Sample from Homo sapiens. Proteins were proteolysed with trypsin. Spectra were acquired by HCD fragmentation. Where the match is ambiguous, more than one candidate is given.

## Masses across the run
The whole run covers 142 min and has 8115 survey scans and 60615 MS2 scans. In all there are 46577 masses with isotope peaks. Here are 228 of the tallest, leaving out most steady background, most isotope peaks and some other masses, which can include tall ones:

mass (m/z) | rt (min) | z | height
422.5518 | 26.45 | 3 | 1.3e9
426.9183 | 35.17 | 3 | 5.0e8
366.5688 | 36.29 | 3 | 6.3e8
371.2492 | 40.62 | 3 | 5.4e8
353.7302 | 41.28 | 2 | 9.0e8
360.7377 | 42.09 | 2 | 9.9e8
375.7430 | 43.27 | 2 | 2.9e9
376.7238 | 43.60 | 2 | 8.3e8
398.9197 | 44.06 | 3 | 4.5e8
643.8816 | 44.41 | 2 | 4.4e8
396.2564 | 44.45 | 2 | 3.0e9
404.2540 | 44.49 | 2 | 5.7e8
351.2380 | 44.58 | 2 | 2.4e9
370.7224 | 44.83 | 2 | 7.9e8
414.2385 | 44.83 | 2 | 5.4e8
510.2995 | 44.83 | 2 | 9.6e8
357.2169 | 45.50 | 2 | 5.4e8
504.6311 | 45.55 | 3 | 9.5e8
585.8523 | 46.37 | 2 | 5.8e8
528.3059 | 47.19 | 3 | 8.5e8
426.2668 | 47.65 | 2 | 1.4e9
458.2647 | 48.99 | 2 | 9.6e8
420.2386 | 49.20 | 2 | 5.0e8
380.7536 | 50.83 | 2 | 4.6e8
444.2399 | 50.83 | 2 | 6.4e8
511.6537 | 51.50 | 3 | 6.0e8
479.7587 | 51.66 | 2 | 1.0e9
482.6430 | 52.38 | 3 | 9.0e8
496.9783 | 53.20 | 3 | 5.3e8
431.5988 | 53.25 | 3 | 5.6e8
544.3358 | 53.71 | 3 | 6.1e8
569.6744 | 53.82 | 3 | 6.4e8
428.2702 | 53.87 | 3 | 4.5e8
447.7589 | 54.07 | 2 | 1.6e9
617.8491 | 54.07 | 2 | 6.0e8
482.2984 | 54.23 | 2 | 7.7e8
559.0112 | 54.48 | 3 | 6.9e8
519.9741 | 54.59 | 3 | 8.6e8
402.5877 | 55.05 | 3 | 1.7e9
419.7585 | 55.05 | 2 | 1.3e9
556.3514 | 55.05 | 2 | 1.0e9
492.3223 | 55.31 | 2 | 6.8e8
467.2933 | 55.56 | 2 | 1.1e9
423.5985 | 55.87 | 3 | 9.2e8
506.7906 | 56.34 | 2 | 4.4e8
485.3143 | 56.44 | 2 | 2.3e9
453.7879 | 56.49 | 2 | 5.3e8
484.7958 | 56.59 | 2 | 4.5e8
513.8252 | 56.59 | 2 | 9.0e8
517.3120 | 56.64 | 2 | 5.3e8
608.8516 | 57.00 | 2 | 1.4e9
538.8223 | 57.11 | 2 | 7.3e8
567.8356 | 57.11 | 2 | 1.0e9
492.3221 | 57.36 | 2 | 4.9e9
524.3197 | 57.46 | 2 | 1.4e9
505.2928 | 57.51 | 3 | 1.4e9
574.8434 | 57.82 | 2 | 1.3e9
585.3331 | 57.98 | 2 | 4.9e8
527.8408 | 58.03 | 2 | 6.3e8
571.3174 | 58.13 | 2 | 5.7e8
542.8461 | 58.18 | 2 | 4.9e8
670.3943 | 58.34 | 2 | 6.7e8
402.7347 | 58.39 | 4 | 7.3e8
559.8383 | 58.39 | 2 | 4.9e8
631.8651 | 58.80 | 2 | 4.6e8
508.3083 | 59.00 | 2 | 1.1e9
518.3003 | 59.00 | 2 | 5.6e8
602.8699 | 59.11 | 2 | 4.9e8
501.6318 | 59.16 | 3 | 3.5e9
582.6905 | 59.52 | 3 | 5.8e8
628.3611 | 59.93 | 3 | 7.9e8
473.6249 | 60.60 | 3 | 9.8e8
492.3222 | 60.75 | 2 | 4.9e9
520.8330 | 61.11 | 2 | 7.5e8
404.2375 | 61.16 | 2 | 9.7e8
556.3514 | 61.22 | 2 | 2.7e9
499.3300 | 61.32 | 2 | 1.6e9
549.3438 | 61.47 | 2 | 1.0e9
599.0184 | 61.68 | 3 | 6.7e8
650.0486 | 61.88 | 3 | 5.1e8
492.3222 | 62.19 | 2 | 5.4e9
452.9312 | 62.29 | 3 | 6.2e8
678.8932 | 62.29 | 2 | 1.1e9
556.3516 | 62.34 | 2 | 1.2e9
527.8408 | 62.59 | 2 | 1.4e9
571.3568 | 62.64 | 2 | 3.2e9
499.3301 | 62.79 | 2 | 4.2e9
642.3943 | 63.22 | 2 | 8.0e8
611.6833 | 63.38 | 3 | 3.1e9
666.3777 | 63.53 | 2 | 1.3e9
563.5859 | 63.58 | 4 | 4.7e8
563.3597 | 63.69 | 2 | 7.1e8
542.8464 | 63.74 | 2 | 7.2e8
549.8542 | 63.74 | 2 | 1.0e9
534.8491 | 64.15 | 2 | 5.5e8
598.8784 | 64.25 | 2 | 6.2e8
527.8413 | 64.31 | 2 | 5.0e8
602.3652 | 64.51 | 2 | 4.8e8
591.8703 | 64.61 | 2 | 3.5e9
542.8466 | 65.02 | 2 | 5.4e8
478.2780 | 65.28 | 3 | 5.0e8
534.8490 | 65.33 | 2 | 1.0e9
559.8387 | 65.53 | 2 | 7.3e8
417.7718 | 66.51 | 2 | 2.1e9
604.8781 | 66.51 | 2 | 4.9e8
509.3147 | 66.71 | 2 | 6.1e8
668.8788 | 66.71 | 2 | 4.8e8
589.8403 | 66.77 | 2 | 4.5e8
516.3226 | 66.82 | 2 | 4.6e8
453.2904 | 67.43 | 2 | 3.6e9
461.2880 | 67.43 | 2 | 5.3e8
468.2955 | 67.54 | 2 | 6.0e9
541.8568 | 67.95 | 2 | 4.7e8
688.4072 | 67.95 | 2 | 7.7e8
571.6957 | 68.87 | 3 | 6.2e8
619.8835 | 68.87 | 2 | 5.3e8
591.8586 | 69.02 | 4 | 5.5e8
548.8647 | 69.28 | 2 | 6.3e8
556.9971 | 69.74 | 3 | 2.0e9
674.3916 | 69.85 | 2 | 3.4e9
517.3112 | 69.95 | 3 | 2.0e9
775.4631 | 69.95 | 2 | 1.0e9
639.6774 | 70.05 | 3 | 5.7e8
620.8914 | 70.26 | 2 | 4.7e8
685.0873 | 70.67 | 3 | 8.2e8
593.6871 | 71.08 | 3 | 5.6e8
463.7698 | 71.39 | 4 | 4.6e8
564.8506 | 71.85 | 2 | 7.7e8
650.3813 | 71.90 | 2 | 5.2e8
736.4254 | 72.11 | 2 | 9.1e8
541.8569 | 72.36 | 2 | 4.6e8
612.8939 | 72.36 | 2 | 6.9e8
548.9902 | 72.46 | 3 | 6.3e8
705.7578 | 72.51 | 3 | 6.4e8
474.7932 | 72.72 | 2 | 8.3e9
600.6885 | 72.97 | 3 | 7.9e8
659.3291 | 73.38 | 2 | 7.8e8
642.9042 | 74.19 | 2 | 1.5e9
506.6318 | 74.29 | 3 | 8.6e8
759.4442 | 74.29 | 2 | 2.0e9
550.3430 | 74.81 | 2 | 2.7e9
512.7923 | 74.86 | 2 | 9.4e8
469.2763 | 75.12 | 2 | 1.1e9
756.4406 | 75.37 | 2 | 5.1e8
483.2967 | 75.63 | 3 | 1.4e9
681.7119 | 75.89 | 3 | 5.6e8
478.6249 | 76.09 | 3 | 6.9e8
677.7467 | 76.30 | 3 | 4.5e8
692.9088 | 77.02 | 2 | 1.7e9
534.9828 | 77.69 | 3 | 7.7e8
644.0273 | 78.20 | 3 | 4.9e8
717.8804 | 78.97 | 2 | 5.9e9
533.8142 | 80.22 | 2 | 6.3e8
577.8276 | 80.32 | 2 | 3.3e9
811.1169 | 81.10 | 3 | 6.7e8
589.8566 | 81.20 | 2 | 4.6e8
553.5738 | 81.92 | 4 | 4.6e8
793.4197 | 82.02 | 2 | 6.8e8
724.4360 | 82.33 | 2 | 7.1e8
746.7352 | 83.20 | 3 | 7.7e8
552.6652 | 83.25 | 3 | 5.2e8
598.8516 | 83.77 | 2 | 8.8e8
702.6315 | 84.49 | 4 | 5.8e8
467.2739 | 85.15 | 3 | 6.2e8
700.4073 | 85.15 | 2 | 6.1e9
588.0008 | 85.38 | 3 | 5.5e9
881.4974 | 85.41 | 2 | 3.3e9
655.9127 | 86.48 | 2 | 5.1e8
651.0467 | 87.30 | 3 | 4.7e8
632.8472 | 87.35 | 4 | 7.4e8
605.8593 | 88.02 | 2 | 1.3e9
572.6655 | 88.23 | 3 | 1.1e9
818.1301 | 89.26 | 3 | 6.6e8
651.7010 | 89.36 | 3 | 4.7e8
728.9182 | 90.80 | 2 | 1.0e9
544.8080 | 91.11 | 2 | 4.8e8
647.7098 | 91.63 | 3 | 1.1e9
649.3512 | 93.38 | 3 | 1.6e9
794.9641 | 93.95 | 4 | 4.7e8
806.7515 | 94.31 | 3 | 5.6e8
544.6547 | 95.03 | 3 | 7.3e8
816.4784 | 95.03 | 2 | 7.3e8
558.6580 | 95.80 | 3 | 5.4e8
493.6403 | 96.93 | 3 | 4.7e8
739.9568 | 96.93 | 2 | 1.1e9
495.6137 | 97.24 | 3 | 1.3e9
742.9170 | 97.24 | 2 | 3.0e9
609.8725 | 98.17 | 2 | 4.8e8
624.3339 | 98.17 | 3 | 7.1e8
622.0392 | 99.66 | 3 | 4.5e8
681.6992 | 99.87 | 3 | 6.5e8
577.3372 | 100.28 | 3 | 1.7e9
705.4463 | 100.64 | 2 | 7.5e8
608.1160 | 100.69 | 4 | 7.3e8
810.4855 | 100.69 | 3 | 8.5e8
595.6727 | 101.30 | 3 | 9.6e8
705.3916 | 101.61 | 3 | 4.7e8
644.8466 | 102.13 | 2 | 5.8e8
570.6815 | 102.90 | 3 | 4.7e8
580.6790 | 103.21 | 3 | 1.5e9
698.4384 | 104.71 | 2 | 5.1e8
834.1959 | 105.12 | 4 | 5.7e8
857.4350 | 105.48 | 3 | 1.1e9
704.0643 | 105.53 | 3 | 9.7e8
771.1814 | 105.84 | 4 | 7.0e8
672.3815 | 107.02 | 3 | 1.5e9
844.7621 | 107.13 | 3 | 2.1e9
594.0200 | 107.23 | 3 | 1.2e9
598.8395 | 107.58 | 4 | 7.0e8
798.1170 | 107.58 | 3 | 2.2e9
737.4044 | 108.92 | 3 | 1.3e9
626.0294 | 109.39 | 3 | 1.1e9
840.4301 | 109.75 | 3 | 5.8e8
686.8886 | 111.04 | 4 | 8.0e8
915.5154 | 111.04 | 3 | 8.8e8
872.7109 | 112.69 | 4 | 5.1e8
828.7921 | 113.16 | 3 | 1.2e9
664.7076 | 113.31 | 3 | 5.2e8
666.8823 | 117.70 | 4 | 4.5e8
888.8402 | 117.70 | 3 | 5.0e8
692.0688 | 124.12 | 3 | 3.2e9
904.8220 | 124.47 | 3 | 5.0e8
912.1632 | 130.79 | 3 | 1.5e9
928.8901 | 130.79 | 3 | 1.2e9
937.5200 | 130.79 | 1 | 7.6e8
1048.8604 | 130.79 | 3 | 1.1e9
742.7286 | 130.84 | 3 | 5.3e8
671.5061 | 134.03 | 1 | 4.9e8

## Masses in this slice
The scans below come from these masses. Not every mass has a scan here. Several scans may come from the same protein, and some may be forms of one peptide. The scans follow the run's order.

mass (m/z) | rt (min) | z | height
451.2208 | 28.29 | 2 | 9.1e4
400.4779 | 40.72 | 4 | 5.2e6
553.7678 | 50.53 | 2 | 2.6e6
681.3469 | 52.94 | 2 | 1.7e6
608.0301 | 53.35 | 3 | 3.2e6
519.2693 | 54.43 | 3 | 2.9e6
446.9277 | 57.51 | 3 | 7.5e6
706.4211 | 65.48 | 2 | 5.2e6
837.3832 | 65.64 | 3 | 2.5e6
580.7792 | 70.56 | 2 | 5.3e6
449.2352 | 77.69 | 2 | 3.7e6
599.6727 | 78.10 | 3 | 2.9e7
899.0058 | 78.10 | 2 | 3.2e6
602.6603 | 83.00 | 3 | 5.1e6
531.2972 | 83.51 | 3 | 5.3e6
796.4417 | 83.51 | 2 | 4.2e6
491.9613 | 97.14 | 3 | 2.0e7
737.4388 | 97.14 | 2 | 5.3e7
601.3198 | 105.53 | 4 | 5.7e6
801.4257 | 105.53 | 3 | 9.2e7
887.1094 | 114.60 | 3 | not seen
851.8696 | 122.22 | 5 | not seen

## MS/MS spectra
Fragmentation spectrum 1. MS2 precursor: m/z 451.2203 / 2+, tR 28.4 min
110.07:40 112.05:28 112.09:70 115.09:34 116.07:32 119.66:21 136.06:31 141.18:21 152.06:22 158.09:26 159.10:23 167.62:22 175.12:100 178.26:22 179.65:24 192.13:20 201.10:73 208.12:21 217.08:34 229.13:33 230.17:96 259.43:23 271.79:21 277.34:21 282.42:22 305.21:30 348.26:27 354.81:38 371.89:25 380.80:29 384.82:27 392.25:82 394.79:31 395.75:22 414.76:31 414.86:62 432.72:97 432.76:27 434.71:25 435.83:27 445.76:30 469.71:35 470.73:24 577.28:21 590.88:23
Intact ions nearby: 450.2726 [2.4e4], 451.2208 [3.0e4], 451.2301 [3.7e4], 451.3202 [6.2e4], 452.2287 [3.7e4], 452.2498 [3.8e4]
Matches: no peptide assigned

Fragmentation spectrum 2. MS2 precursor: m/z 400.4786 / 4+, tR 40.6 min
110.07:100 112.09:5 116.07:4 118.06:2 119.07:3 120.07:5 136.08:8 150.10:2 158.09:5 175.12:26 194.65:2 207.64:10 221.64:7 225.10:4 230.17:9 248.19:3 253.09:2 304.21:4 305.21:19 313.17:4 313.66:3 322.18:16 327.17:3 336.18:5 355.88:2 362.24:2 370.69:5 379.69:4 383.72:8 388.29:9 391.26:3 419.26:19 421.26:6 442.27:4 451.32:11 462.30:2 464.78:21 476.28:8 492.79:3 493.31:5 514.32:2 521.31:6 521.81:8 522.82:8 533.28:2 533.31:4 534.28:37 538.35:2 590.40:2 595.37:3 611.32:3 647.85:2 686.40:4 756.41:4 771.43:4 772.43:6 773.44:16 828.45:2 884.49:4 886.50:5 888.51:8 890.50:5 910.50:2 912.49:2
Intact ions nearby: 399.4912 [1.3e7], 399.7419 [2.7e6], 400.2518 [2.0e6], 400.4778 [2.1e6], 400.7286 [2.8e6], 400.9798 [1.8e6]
Matches:
1) [TMTpro]-NDHSAYK[TMTpro]R: 0.99
What each peak is:
immonium H	110.07
immonium R-17	112.09
immonium Y	136.08
y1-17	158.09
y1	175.12
internal HS	225.10
internal DH	253.09
y2(2+)	304.21
tag ion	305.21
b3-18(2+)	327.17
b3(2+)	336.18
y6(3+)	355.88
b4-18(2+)	370.69
b4(2+)	379.69
a1	391.26
b1	419.26
y4(2+)	421.26
y5(2+)	464.78
y6(2+)	533.31
b2	534.28
y2-17	590.40

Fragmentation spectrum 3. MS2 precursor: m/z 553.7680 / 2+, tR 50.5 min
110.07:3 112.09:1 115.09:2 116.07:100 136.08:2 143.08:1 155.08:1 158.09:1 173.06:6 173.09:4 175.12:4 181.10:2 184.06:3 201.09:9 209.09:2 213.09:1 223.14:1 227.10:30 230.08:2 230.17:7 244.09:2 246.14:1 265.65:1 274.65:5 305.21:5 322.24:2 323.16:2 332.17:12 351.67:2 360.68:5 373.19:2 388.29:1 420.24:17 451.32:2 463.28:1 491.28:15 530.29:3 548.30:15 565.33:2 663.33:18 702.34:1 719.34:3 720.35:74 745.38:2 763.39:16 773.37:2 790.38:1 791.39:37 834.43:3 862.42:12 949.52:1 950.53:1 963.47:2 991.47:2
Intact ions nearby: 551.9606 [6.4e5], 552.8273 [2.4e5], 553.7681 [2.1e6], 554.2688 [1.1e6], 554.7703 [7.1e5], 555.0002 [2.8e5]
Matches:
1) [TMTpro]-DAGDGAAEP: 0.99
What each peak is:
internal AA-28	115.09
y1	116.07
internal AA	143.08
internal GD	173.06
internal AE-28	173.09
internal AE	201.09
y2-18	227.10
internal GDG	230.08
internal AGD	244.09
tag ion	305.21
b1	420.24
a2	463.28
b2	491.28
b3-18	530.29
b3	548.30
b4	663.33
b5-18	702.34
b5	720.35
a6	763.39
b6-18	773.37
b6	791.39
a7	834.43
b7	862.42
a8	963.47
b8	991.47

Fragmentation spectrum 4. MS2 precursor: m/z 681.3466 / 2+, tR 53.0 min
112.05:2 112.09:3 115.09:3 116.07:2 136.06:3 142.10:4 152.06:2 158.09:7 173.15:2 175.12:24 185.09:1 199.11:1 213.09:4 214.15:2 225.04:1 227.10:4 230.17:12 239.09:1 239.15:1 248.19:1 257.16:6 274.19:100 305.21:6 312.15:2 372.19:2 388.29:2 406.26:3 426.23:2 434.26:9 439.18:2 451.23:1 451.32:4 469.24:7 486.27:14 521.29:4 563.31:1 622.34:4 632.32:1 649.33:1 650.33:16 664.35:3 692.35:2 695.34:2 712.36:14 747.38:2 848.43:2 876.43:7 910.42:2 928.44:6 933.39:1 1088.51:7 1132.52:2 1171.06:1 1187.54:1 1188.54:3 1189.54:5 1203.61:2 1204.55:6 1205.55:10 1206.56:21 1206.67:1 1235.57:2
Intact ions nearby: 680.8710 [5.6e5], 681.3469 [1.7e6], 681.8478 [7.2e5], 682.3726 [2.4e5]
Matches:
1) [TMTpro]-ESEPEPDVR: 0.99
What each peak is:
immonium R-17	112.09
y1-17	158.09
y1	175.12
internal PD-28	185.09
internal EP-28	199.11
internal PD	213.09
internal EP	227.10
y2-17	257.16
y2	274.19
tag ion	305.21
internal PDV	312.15
y3-17	372.19
a1	406.26
b1	434.26
internal PEPD	439.18
y4-17	469.24
y4	486.27
b2	521.29
a3	622.34
b3-18	632.32
b3	650.33
y6-17	695.34
y6	712.36
b4	747.38
a5	848.43
b5	876.43
y8-18	910.42
y8	928.44
b7	1088.51

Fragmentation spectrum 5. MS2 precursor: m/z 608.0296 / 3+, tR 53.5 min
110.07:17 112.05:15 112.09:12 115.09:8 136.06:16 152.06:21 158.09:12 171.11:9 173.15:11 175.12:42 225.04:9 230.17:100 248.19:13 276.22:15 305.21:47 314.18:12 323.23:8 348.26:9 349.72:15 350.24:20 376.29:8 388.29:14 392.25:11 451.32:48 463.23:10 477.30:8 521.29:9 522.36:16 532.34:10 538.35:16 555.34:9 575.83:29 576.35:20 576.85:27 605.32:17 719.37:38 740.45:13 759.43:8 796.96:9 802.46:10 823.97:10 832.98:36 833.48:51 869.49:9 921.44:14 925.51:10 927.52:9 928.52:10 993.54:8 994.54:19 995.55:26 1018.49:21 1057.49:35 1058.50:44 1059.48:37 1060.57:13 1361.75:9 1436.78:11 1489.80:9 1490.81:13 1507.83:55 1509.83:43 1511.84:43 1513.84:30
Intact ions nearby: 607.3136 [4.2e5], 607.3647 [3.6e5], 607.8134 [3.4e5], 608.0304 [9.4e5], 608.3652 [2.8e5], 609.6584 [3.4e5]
Matches:
1) [TMTpro]-SEK[TMTpro]ETTSK[TMTpro]: 0.90
What each peak is:
tag ion	305.21
b1	392.25
y1	451.32
b3(2+)	477.30
b2	521.29
y2	538.35
y4	740.45
y5	869.49

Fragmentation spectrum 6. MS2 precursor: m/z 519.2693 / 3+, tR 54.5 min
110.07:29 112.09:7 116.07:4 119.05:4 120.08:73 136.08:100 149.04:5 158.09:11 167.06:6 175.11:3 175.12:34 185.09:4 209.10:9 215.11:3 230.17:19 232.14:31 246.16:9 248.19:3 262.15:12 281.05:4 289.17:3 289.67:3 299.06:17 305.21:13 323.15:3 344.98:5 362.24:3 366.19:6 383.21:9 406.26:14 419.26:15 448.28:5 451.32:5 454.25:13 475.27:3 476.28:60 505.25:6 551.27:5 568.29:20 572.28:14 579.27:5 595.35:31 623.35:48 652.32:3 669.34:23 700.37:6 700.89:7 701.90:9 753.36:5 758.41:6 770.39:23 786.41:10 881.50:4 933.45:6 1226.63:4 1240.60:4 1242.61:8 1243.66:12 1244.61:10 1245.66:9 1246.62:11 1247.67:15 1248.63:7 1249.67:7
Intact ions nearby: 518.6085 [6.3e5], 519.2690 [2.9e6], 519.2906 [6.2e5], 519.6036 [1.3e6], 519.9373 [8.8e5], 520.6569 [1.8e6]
Matches:
1) [TMTpro]-NGFYTTNAHAR: 0.99
What each peak is:
immonium H	110.07
immonium R-17	112.09
immonium F	120.08
immonium Y	136.08
y1-17	158.09
y1	175.12
internal AH	209.10
y2	246.16
tag ion	305.21
internal NAH	323.15
y3-17	366.19
y3	383.21
b1	419.26
a2	448.28
y4	454.25
b2	476.28
y5-17	551.27
y5	568.29
a3	595.35
b3	623.35
y6-17	652.32
y6	669.34
y7-17	753.36
a4	758.41
y7	770.39
b4	786.41
y8	933.45

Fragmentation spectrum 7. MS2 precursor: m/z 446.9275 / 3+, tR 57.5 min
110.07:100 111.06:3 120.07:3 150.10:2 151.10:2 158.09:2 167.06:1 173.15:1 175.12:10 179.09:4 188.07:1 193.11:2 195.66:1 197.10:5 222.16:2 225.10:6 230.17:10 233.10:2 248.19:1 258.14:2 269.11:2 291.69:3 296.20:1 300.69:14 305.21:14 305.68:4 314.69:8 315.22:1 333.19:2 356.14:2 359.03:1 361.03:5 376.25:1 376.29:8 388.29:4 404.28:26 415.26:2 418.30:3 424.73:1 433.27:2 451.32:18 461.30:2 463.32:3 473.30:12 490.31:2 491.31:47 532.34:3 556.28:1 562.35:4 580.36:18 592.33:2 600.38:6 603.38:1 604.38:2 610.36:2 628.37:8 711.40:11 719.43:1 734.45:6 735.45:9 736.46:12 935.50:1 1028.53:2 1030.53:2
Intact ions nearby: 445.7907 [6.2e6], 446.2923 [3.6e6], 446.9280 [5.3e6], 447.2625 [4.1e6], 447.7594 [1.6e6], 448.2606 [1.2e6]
Matches:
1) [TMTpro]-VSDLGQFIR: 0.90
What each peak is:
y1-17	158.09
y1	175.12
tag ion	305.21
a1	376.29
b1	404.28
y7(2+)	424.73
a2	463.32
b2-18	473.30
b2	491.31
y8	935.50

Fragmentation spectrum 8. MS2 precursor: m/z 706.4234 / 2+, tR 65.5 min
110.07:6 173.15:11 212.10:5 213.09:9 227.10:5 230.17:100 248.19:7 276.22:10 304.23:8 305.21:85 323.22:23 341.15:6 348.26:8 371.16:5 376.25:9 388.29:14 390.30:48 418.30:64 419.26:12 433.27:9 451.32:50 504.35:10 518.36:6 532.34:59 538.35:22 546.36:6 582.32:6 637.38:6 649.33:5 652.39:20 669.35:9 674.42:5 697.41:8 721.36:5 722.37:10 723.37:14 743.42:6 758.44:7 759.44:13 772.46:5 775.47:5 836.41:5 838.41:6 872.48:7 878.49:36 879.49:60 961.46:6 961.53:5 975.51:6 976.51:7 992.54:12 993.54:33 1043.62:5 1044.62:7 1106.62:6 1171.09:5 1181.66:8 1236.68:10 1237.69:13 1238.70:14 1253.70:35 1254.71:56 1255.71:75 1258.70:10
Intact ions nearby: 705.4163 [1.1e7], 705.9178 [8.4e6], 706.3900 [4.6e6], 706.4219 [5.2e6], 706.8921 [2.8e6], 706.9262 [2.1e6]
Matches:
1) [TMTpro]-AGLQTADK[TMTpro]: 0.90
What each peak is:
tag ion	305.21
a1	348.26
b1	376.25
b2	433.27
y1	451.32
a3	518.36
b3	546.36
y3	637.38
b4	674.42
b5-17	758.44
b5	775.47
b7	961.53

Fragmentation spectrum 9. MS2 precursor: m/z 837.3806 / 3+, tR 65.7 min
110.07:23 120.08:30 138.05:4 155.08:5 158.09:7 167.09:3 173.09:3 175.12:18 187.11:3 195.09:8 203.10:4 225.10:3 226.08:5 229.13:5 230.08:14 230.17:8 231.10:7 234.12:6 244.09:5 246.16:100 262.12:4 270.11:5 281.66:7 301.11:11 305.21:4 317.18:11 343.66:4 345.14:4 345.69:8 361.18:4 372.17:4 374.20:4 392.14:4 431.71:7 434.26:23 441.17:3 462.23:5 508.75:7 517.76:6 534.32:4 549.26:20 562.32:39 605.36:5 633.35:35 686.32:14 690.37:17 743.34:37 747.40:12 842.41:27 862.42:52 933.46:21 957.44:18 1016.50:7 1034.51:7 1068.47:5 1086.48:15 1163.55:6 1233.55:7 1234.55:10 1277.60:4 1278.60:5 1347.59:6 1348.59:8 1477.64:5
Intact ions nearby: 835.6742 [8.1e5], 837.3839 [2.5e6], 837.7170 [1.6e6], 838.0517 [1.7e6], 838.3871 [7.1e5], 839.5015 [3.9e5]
Matches:
1) [TMTpro]-EQAGGDATENFEDVGHSTDAR: 0.99
What each peak is:
immonium H	110.07
immonium F	120.08
internal AT-18	155.08
y1-17	158.09
internal GH-28	167.09
internal AT	173.09
y1	175.12
internal GH	195.09
internal TE-28	203.10
internal HS	225.10
internal EN-18	226.08
y2-17	229.13
internal GGD	230.08
internal TE	231.10
internal NF-28	234.12
internal EN	244.09
y2	246.16
internal NF	262.12
internal AGGD	301.11
tag ion	305.21
y6(2+)	343.66
internal TEN	345.14
y3	361.18
y7(2+)	372.17
internal FED	392.14
b1	434.26
internal HSTD	441.17
y4	462.23
a2	534.32
y5	549.26
b2	562.32
a3	605.36
b3	633.35
y6	686.32
b4	690.37
y7	743.34
b5	747.40
y8	842.41
b6	862.42
b7	933.46
y9	957.44
b8-18	1016.50
b8	1034.51
y10-18	1068.47
y10	1086.48
b9	1163.55
y11	1233.55
y11 iso1	1234.55
b10	1277.60
b10 iso1	1278.60
y12	1347.59
y12 iso1	1348.59

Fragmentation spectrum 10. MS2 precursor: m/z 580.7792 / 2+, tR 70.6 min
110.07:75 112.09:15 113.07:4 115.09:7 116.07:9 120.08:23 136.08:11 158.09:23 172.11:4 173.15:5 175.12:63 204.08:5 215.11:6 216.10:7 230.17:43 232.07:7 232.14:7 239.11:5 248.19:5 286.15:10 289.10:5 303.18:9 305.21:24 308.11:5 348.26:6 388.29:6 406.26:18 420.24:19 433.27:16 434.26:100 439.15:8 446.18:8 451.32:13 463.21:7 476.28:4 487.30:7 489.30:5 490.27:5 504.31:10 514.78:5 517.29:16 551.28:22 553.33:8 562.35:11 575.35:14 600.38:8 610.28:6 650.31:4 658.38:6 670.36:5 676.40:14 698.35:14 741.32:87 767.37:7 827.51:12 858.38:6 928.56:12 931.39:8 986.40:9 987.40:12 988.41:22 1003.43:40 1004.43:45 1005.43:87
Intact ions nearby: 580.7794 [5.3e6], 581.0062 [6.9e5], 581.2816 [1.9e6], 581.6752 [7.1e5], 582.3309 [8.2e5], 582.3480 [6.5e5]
Matches:
1) [TMTpro]-DMFC[Carbamidomethyl]AGR: 0.99
What each peak is:
immonium R-17	112.09
immonium F	120.08
y1-17	158.09
y1	175.12
y2-17	215.11
y2	232.14
y3-17	286.15
internal C[Carbamidomethyl]AG	289.10
y3	303.18
tag ion	305.21
b1	420.24
internal MFC[Carbamidomethyl]	439.15
y4-17	446.18
y4	463.21
b2	551.28
y5	610.28
a3	670.36
b3	698.35
y6	741.32
b4	858.38

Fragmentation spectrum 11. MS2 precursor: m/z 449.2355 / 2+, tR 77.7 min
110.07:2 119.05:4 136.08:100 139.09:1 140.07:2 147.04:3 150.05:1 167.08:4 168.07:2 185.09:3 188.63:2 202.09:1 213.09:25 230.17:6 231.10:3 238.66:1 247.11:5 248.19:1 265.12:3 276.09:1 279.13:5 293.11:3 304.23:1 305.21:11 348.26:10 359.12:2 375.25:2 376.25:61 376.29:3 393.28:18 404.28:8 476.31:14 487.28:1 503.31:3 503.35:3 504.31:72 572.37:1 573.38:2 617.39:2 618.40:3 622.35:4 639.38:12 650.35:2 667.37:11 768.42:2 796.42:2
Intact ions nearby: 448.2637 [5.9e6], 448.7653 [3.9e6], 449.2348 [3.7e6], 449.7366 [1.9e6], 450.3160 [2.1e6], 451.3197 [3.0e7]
Matches: unknown

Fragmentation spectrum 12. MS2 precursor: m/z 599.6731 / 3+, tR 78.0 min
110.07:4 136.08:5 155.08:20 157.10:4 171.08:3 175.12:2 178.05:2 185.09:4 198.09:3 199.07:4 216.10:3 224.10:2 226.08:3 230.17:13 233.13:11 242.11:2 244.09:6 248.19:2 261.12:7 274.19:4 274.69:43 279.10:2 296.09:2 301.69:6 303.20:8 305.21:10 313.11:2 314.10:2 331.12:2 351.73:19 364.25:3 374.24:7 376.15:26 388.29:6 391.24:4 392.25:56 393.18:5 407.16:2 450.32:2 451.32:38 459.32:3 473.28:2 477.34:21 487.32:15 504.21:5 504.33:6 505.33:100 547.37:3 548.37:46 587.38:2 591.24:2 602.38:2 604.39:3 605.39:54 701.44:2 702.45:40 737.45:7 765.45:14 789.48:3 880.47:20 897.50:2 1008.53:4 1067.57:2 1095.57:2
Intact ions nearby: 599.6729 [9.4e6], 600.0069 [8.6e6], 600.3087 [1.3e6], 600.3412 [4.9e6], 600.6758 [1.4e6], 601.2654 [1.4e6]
Matches:
1) [TMTpro]-SIPYDQSPGPK[TMTpro]: 0.99
What each peak is:
immonium Y	136.08
internal PG	155.08
internal SP-28	157.10
internal SP	185.09
internal QS-18	198.09
internal QS	216.10
internal SPG-18	224.10
internal PY-28	233.13
internal SPG	242.11
internal DQ	244.09
internal PY	261.12
y2(2+)	274.69
internal YD	279.10
y3(2+)	303.20
tag ion	305.21
internal DQS-18	313.11
internal DQS	331.12
y4(2+)	351.73
a1	364.25
internal PYD	376.15
b1	392.25
internal YDQ	407.16
y1	451.32
a2	477.34
b2-18	487.32
internal PYDQ	504.21
b2	505.33
y2	548.37
y3-18	587.38
internal PYDQS	591.24
b3	602.38
y3	605.39
y4	702.45
a4	737.45
b4	765.45
y5	789.48
b5	880.47
b6	1008.53
a7	1067.57
b7	1095.57

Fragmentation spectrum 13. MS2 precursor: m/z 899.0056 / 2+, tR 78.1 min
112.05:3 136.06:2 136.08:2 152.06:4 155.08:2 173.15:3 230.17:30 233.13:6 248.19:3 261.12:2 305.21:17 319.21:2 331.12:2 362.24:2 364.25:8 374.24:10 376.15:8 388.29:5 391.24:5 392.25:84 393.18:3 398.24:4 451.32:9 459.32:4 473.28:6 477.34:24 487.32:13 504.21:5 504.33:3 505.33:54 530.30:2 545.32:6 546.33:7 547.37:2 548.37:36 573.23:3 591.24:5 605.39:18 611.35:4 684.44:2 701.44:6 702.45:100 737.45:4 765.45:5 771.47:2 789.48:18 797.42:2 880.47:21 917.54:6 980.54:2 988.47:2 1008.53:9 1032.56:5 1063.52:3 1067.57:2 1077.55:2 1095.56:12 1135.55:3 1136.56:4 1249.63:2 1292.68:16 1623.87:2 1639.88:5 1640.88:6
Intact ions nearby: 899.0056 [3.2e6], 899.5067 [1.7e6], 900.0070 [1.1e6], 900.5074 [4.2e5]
The same neutral mass as scan 12, in a different charge state and at about the same time. Recurring here: that scan's b5, b6, b7, y1, y2, y3, y4 and y5.
Matches:
1) [TMTpro]-SIPYDQSPGPK[TMTpro]: 0.99
What each peak is:
immonium Y	136.08
internal PG	155.08
internal PY-28	233.13
internal PY	261.12
tag ion	305.21
internal DQS	331.12
a1	364.25
internal PYD	376.15
b1	392.25
y1	451.32
a2	477.34
b2-18	487.32
internal PYDQ	504.21
b2	505.33
y2	548.37
internal PYDQS	591.24
y3	605.39
y4-18	684.44
y4	702.45
a4	737.45
b4	765.45
y5-18	771.47
y5	789.48
b5	880.47
y6	917.54
a6	980.54
b6	1008.53
y7	1032.56
a7	1067.57
b7-18	1077.55
b7	1095.56
b9	1249.63
y9	1292.68

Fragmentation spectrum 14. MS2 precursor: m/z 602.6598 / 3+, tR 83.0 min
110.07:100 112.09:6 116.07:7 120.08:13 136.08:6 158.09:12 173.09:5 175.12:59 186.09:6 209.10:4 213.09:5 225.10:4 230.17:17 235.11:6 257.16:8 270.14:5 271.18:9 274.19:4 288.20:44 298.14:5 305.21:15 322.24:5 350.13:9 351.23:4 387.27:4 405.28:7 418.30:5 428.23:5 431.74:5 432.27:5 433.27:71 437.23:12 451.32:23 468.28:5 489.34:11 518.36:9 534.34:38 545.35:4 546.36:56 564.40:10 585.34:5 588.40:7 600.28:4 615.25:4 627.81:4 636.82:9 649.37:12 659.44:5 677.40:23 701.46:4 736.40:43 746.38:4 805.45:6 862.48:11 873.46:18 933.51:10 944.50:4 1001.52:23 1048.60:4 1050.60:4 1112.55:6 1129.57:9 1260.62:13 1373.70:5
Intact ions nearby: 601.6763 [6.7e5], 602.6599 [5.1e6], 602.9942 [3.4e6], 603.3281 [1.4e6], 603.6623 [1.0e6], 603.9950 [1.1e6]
Matches:
1) [TMTpro]-QIMQGAHSDFIVR: 0.99
What each peak is:
immonium H	110.07
immonium R-17	112.09
immonium F	120.08
y1-17	158.09
y1	175.12
internal QG	186.09
internal AH	209.10
internal HS	225.10
y2-17	257.16
y2	274.19
tag ion	305.21
internal SDF	350.13
y3	387.27
a1	405.28
y7-18(2+)	428.23
b1	433.27
y7(2+)	437.23
a2	518.36
y4	534.34
b2	546.36
b9-18(2+)	627.81
b9(2+)	636.82
y5	649.37
b3	677.40
y6	736.40
b4	805.45
b5	862.48
y7	873.46
b6	933.51
y8	944.50
y9	1001.52
y10-17	1112.55
y10	1129.57
y11	1260.62
y12	1373.70

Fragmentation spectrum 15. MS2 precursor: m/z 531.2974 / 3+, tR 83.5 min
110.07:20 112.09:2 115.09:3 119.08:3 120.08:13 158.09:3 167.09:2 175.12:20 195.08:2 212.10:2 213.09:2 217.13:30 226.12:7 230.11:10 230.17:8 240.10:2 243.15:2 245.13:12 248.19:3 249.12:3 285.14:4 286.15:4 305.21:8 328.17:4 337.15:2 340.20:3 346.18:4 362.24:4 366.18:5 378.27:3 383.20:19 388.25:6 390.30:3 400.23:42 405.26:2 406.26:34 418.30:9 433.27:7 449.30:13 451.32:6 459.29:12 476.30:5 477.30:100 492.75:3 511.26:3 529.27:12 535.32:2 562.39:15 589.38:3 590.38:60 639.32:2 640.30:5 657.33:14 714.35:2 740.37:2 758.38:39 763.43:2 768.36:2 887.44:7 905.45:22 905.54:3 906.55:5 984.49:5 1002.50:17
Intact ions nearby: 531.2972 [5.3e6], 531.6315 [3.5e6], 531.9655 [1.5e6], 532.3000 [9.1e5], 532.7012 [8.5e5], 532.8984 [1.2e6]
Matches:
1) [TMTpro]-TAIPFTQEPQR: 0.99
What each peak is:
immonium R-17	112.09
immonium F	120.08
y1-17	158.09
y1	175.12
internal TQ-18	212.10
internal PF-28	217.13
internal PQ	226.12
internal TQ	230.11
internal PF	245.13
internal FT	249.12
y2-17	286.15
tag ion	305.21
internal PFT-18	328.17
internal PFT	346.18
a1	378.27
y3-17	383.20
y3	400.23
b1	406.26
a2	449.30
b2-18	459.29
b2	477.30
y8-18(2+)	492.75
y4-18	511.26
y4	529.27
a3	562.39
b3	590.38
y5-18	639.32
y5-17	640.30
y5	657.33
y6-18	740.37
y6	758.38
y7-18	887.44
y7	905.45
y8-18	984.49
y8	1002.50

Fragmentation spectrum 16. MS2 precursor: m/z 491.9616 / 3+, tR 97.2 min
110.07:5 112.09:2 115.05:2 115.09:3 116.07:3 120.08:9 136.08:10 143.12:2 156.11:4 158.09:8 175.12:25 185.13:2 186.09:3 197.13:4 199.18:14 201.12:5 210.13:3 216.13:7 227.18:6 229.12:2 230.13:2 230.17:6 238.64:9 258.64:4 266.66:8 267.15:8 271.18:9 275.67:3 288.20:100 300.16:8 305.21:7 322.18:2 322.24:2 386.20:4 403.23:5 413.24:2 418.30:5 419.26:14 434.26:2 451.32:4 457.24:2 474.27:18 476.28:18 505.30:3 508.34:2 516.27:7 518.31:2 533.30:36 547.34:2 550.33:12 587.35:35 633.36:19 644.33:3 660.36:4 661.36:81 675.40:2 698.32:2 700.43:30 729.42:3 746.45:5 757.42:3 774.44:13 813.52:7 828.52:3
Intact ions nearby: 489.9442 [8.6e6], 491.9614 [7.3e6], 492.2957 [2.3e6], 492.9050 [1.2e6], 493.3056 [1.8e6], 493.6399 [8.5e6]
Matches:
1) [TMTpro]-NGGQILIADLR: 0.99
What each peak is:
immonium R-17	112.09
internal GG	115.05
y1-17	158.09
y1	175.12
internal IA	185.13
internal GQ	186.09
internal IL-28	199.18
internal DL-28	201.12
internal IL	227.18
internal DL	229.12
y2-17	271.18
y2	288.20
internal IAD	300.16
tag ion	305.21
y3-17	386.20
y3	403.23
internal LIAD	413.24
b1	419.26
y4-17	457.24
y4	474.27
b2	476.28
a3	505.30
b3-17	516.27
b3	533.30
y5	587.35
a4	633.36
b4-17	644.33
b4	661.36
y6	700.43
a5	746.45
b5-17	757.42
b5	774.44
y7	813.52

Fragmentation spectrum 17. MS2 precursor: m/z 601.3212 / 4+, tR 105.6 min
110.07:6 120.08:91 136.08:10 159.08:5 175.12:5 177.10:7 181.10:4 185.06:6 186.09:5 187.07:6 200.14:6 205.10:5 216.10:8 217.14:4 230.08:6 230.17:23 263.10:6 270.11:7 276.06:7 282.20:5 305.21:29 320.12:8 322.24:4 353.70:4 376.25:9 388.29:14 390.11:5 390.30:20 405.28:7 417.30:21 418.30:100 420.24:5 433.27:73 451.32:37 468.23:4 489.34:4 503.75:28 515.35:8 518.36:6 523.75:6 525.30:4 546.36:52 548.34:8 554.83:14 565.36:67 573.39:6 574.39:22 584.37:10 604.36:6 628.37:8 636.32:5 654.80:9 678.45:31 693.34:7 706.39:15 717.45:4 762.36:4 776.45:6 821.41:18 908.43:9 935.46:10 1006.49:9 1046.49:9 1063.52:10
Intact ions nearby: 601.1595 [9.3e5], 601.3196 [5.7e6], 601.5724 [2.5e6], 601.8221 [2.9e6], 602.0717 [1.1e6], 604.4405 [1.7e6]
Matches:
1) [TMTpro]-QLC[Carbamidomethyl]DNAGFDATNILNK[TMTpro]: 0.99
What each peak is:
immonium F	120.08
internal DA-28	159.08
internal GF-28	177.10
internal NA	186.09
internal DA	187.07
internal GF	205.10
internal TN	216.10
internal DN	230.08
internal FD	263.10
internal C[Carbamidomethyl]D	276.06
tag ion	305.21
internal GFD	320.12
internal C[Carbamidomethyl]DN	390.11
a1	405.28
b1	433.27
y1	451.32
a2	518.36
b2	546.36
y2-17	548.34
y2	565.36
y3	678.45
b3	706.39
b4	821.41
b5	935.46
b6	1006.49
b7-17	1046.49
b7	1063.52

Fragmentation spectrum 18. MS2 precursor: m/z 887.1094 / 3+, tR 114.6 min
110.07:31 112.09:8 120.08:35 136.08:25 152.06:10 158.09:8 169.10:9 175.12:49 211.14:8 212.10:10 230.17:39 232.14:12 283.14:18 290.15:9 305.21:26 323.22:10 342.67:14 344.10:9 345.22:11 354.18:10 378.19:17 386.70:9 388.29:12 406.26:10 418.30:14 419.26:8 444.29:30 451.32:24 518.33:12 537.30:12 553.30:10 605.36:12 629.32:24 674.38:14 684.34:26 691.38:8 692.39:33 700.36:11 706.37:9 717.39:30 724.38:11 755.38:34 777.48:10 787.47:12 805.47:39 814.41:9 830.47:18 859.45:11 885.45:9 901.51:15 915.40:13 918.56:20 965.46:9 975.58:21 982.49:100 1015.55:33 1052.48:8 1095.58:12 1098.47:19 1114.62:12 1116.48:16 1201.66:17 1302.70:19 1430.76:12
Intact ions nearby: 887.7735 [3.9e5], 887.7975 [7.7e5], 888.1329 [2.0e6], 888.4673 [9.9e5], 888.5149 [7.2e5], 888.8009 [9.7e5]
Matches:
1) [TMTpro]-TMM[Oxidation]AC[Carbamidomethyl]GGSIQTSVNALSADVLGR: 0.65
2) [TMTpro]-TM[Oxidation]MAC[Carbamidomethyl]GGSIQTSVNALSADVLGR: 0.30
The fragments leave the site open.
What each peak is, taking the likeliest candidate:
immonium R-17	112.09
y1-17	158.09
y1	175.12
y2	232.14
tag ion	305.21
y3	345.22
b1	406.26
y4	444.29
b2	537.30
b3	684.34
b4-64	691.38
y7-17	700.36
y7	717.39
b4	755.38
y8	830.47
y9	901.51
b5	915.40
y10	1015.55
b8-64	1052.48
b8-18	1098.47
y11	1114.62
b8	1116.48
y12	1201.66
y13	1302.70
y14	1430.76
Likely co-fragmented peptide: [TMTpro]-NVSSILGFDSNQLPANAPIEDR (3+, m/z 887.80): y2 290.15, b2 518.33, b3 605.36, y5 629.32, b4 692.39, b5 805.47, y7 814.41, y8 885.45, b6 918.56, b7 975.58, y9 982.49, y10 1095.58

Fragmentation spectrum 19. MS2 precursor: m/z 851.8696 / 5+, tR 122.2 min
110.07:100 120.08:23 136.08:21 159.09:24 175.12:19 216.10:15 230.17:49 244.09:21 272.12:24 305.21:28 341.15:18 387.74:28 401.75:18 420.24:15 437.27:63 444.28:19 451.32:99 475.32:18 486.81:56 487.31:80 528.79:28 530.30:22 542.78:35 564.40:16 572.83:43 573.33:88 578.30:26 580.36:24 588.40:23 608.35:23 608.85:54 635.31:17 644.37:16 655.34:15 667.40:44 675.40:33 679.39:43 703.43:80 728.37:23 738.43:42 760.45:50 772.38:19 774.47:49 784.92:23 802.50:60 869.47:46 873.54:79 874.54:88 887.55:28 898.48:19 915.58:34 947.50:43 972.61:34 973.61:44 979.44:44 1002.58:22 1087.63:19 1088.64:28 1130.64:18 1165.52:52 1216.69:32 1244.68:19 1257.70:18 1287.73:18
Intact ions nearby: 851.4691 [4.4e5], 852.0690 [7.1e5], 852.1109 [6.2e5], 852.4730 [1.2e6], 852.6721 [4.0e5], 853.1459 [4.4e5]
Matches:
1) [TMTpro]-DLIDEGHAATQLVNQLHDVVVENNLSDK[TMTpro]QK[TMTpro]: 0.60
What each peak is:
immonium H	110.07
tag ion	305.21
b1	420.24
y1	451.32
b7(2+)	542.78
b8(2+)	578.30
b10-18(2+)	655.34
b11(2+)	728.37
b12(2+)	784.92
b6	947.50
Likely co-fragmented peptide: [TMTpro]-ELQVLDGANIQSIMASEK[TMTpro] (3+, m/z 852.14): y2 580.36, y3 667.40, b3 675.40, y4 738.43, b4 774.47, y5 869.47, b5 887.55, b6 1002.58, b8 1130.64, b9 1244.68

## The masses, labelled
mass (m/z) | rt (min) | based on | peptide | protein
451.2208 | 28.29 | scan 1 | unknown | -
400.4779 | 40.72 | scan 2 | [TMTpro]-NDHSAYK[TMTpro]R | CYFIP2 (or a close relative)
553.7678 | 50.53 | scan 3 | [TMTpro]-DAGDGAAEP | C1orf122
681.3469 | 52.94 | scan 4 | [TMTpro]-ESEPEPDVR | AKAP10
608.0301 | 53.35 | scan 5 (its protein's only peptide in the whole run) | [TMTpro]-SEK[TMTpro]ETTSK[TMTpro] | YAF2 (rests on one peptide)
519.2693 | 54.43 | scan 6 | [TMTpro]-NGFYTTNAHAR | GALNS
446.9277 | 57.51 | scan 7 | [TMTpro]-VSDLGQFIR | AKAP10
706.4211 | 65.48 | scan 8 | [TMTpro]-AGLQTADK[TMTpro] | AGFG1
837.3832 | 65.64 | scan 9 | [TMTpro]-EQAGGDATENFEDVGHSTDAR | CYB5A
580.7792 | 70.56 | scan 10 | [TMTpro]-DMFC[Carbamidomethyl]AGR | CCT7
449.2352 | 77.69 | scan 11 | unknown | -
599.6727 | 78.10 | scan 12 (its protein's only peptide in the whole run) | [TMTpro]-SIPYDQSPGPK[TMTpro] | GHITM (rests on one peptide)
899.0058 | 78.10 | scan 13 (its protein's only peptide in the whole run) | [TMTpro]-SIPYDQSPGPK[TMTpro] | GHITM (rests on one peptide)
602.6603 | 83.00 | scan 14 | [TMTpro]-QIMQGAHSDFIVR | PRKG1
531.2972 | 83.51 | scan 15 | [TMTpro]-TAIPFTQEPQR | CYFIP2
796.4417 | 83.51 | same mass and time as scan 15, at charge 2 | [TMTpro]-TAIPFTQEPQR | CYFIP2
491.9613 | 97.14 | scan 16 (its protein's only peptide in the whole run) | [TMTpro]-NGGQILIADLR | SEC13 (rests on one peptide)
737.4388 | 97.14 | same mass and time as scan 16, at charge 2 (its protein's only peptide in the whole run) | [TMTpro]-NGGQILIADLR | SEC13 (rests on one peptide)
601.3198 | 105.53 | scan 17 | [TMTpro]-QLC[Carbamidomethyl]DNAGFDATNILNK[TMTpro] | CCT7
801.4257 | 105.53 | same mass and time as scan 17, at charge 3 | [TMTpro]-QLC[Carbamidomethyl]DNAGFDATNILNK[TMTpro] | CCT7
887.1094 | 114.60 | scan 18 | [TMTpro]-TMM[Oxidation]AC[Carbamidomethyl]GGSIQTSVNALSADVLGR (site uncertain) | CCT7
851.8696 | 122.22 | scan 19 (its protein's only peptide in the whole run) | [TMTpro]-DLIDEGHAATQLVNQLHDVVVENNLSDK[TMTpro]QK[TMTpro] (uncertain) | RFC4, if the peptide is right (rests on one peptide)

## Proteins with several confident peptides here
- Scans 2 and 15: 2 peptides of Cytoplasmic FMR1-interacting protein 2 (CYFIP2, Q96F07). These scans cover residues 183-190 and 891-901 of its 1278 residues. 1 of the peptides could also come from a close relative.
- Scans 4 and 7: 2 peptides of A-kinase anchor protein 10, mitochondrial (AKAP10, O43572). These scans cover residues 591-608 of its 662 residues.
- Scans 10, 17 and 18: 3 peptides of T-complex protein 1 subunit eta (CCT7, Q99832). These scans cover residues 307-313, 322-344 and 448-463 of its 543 residues.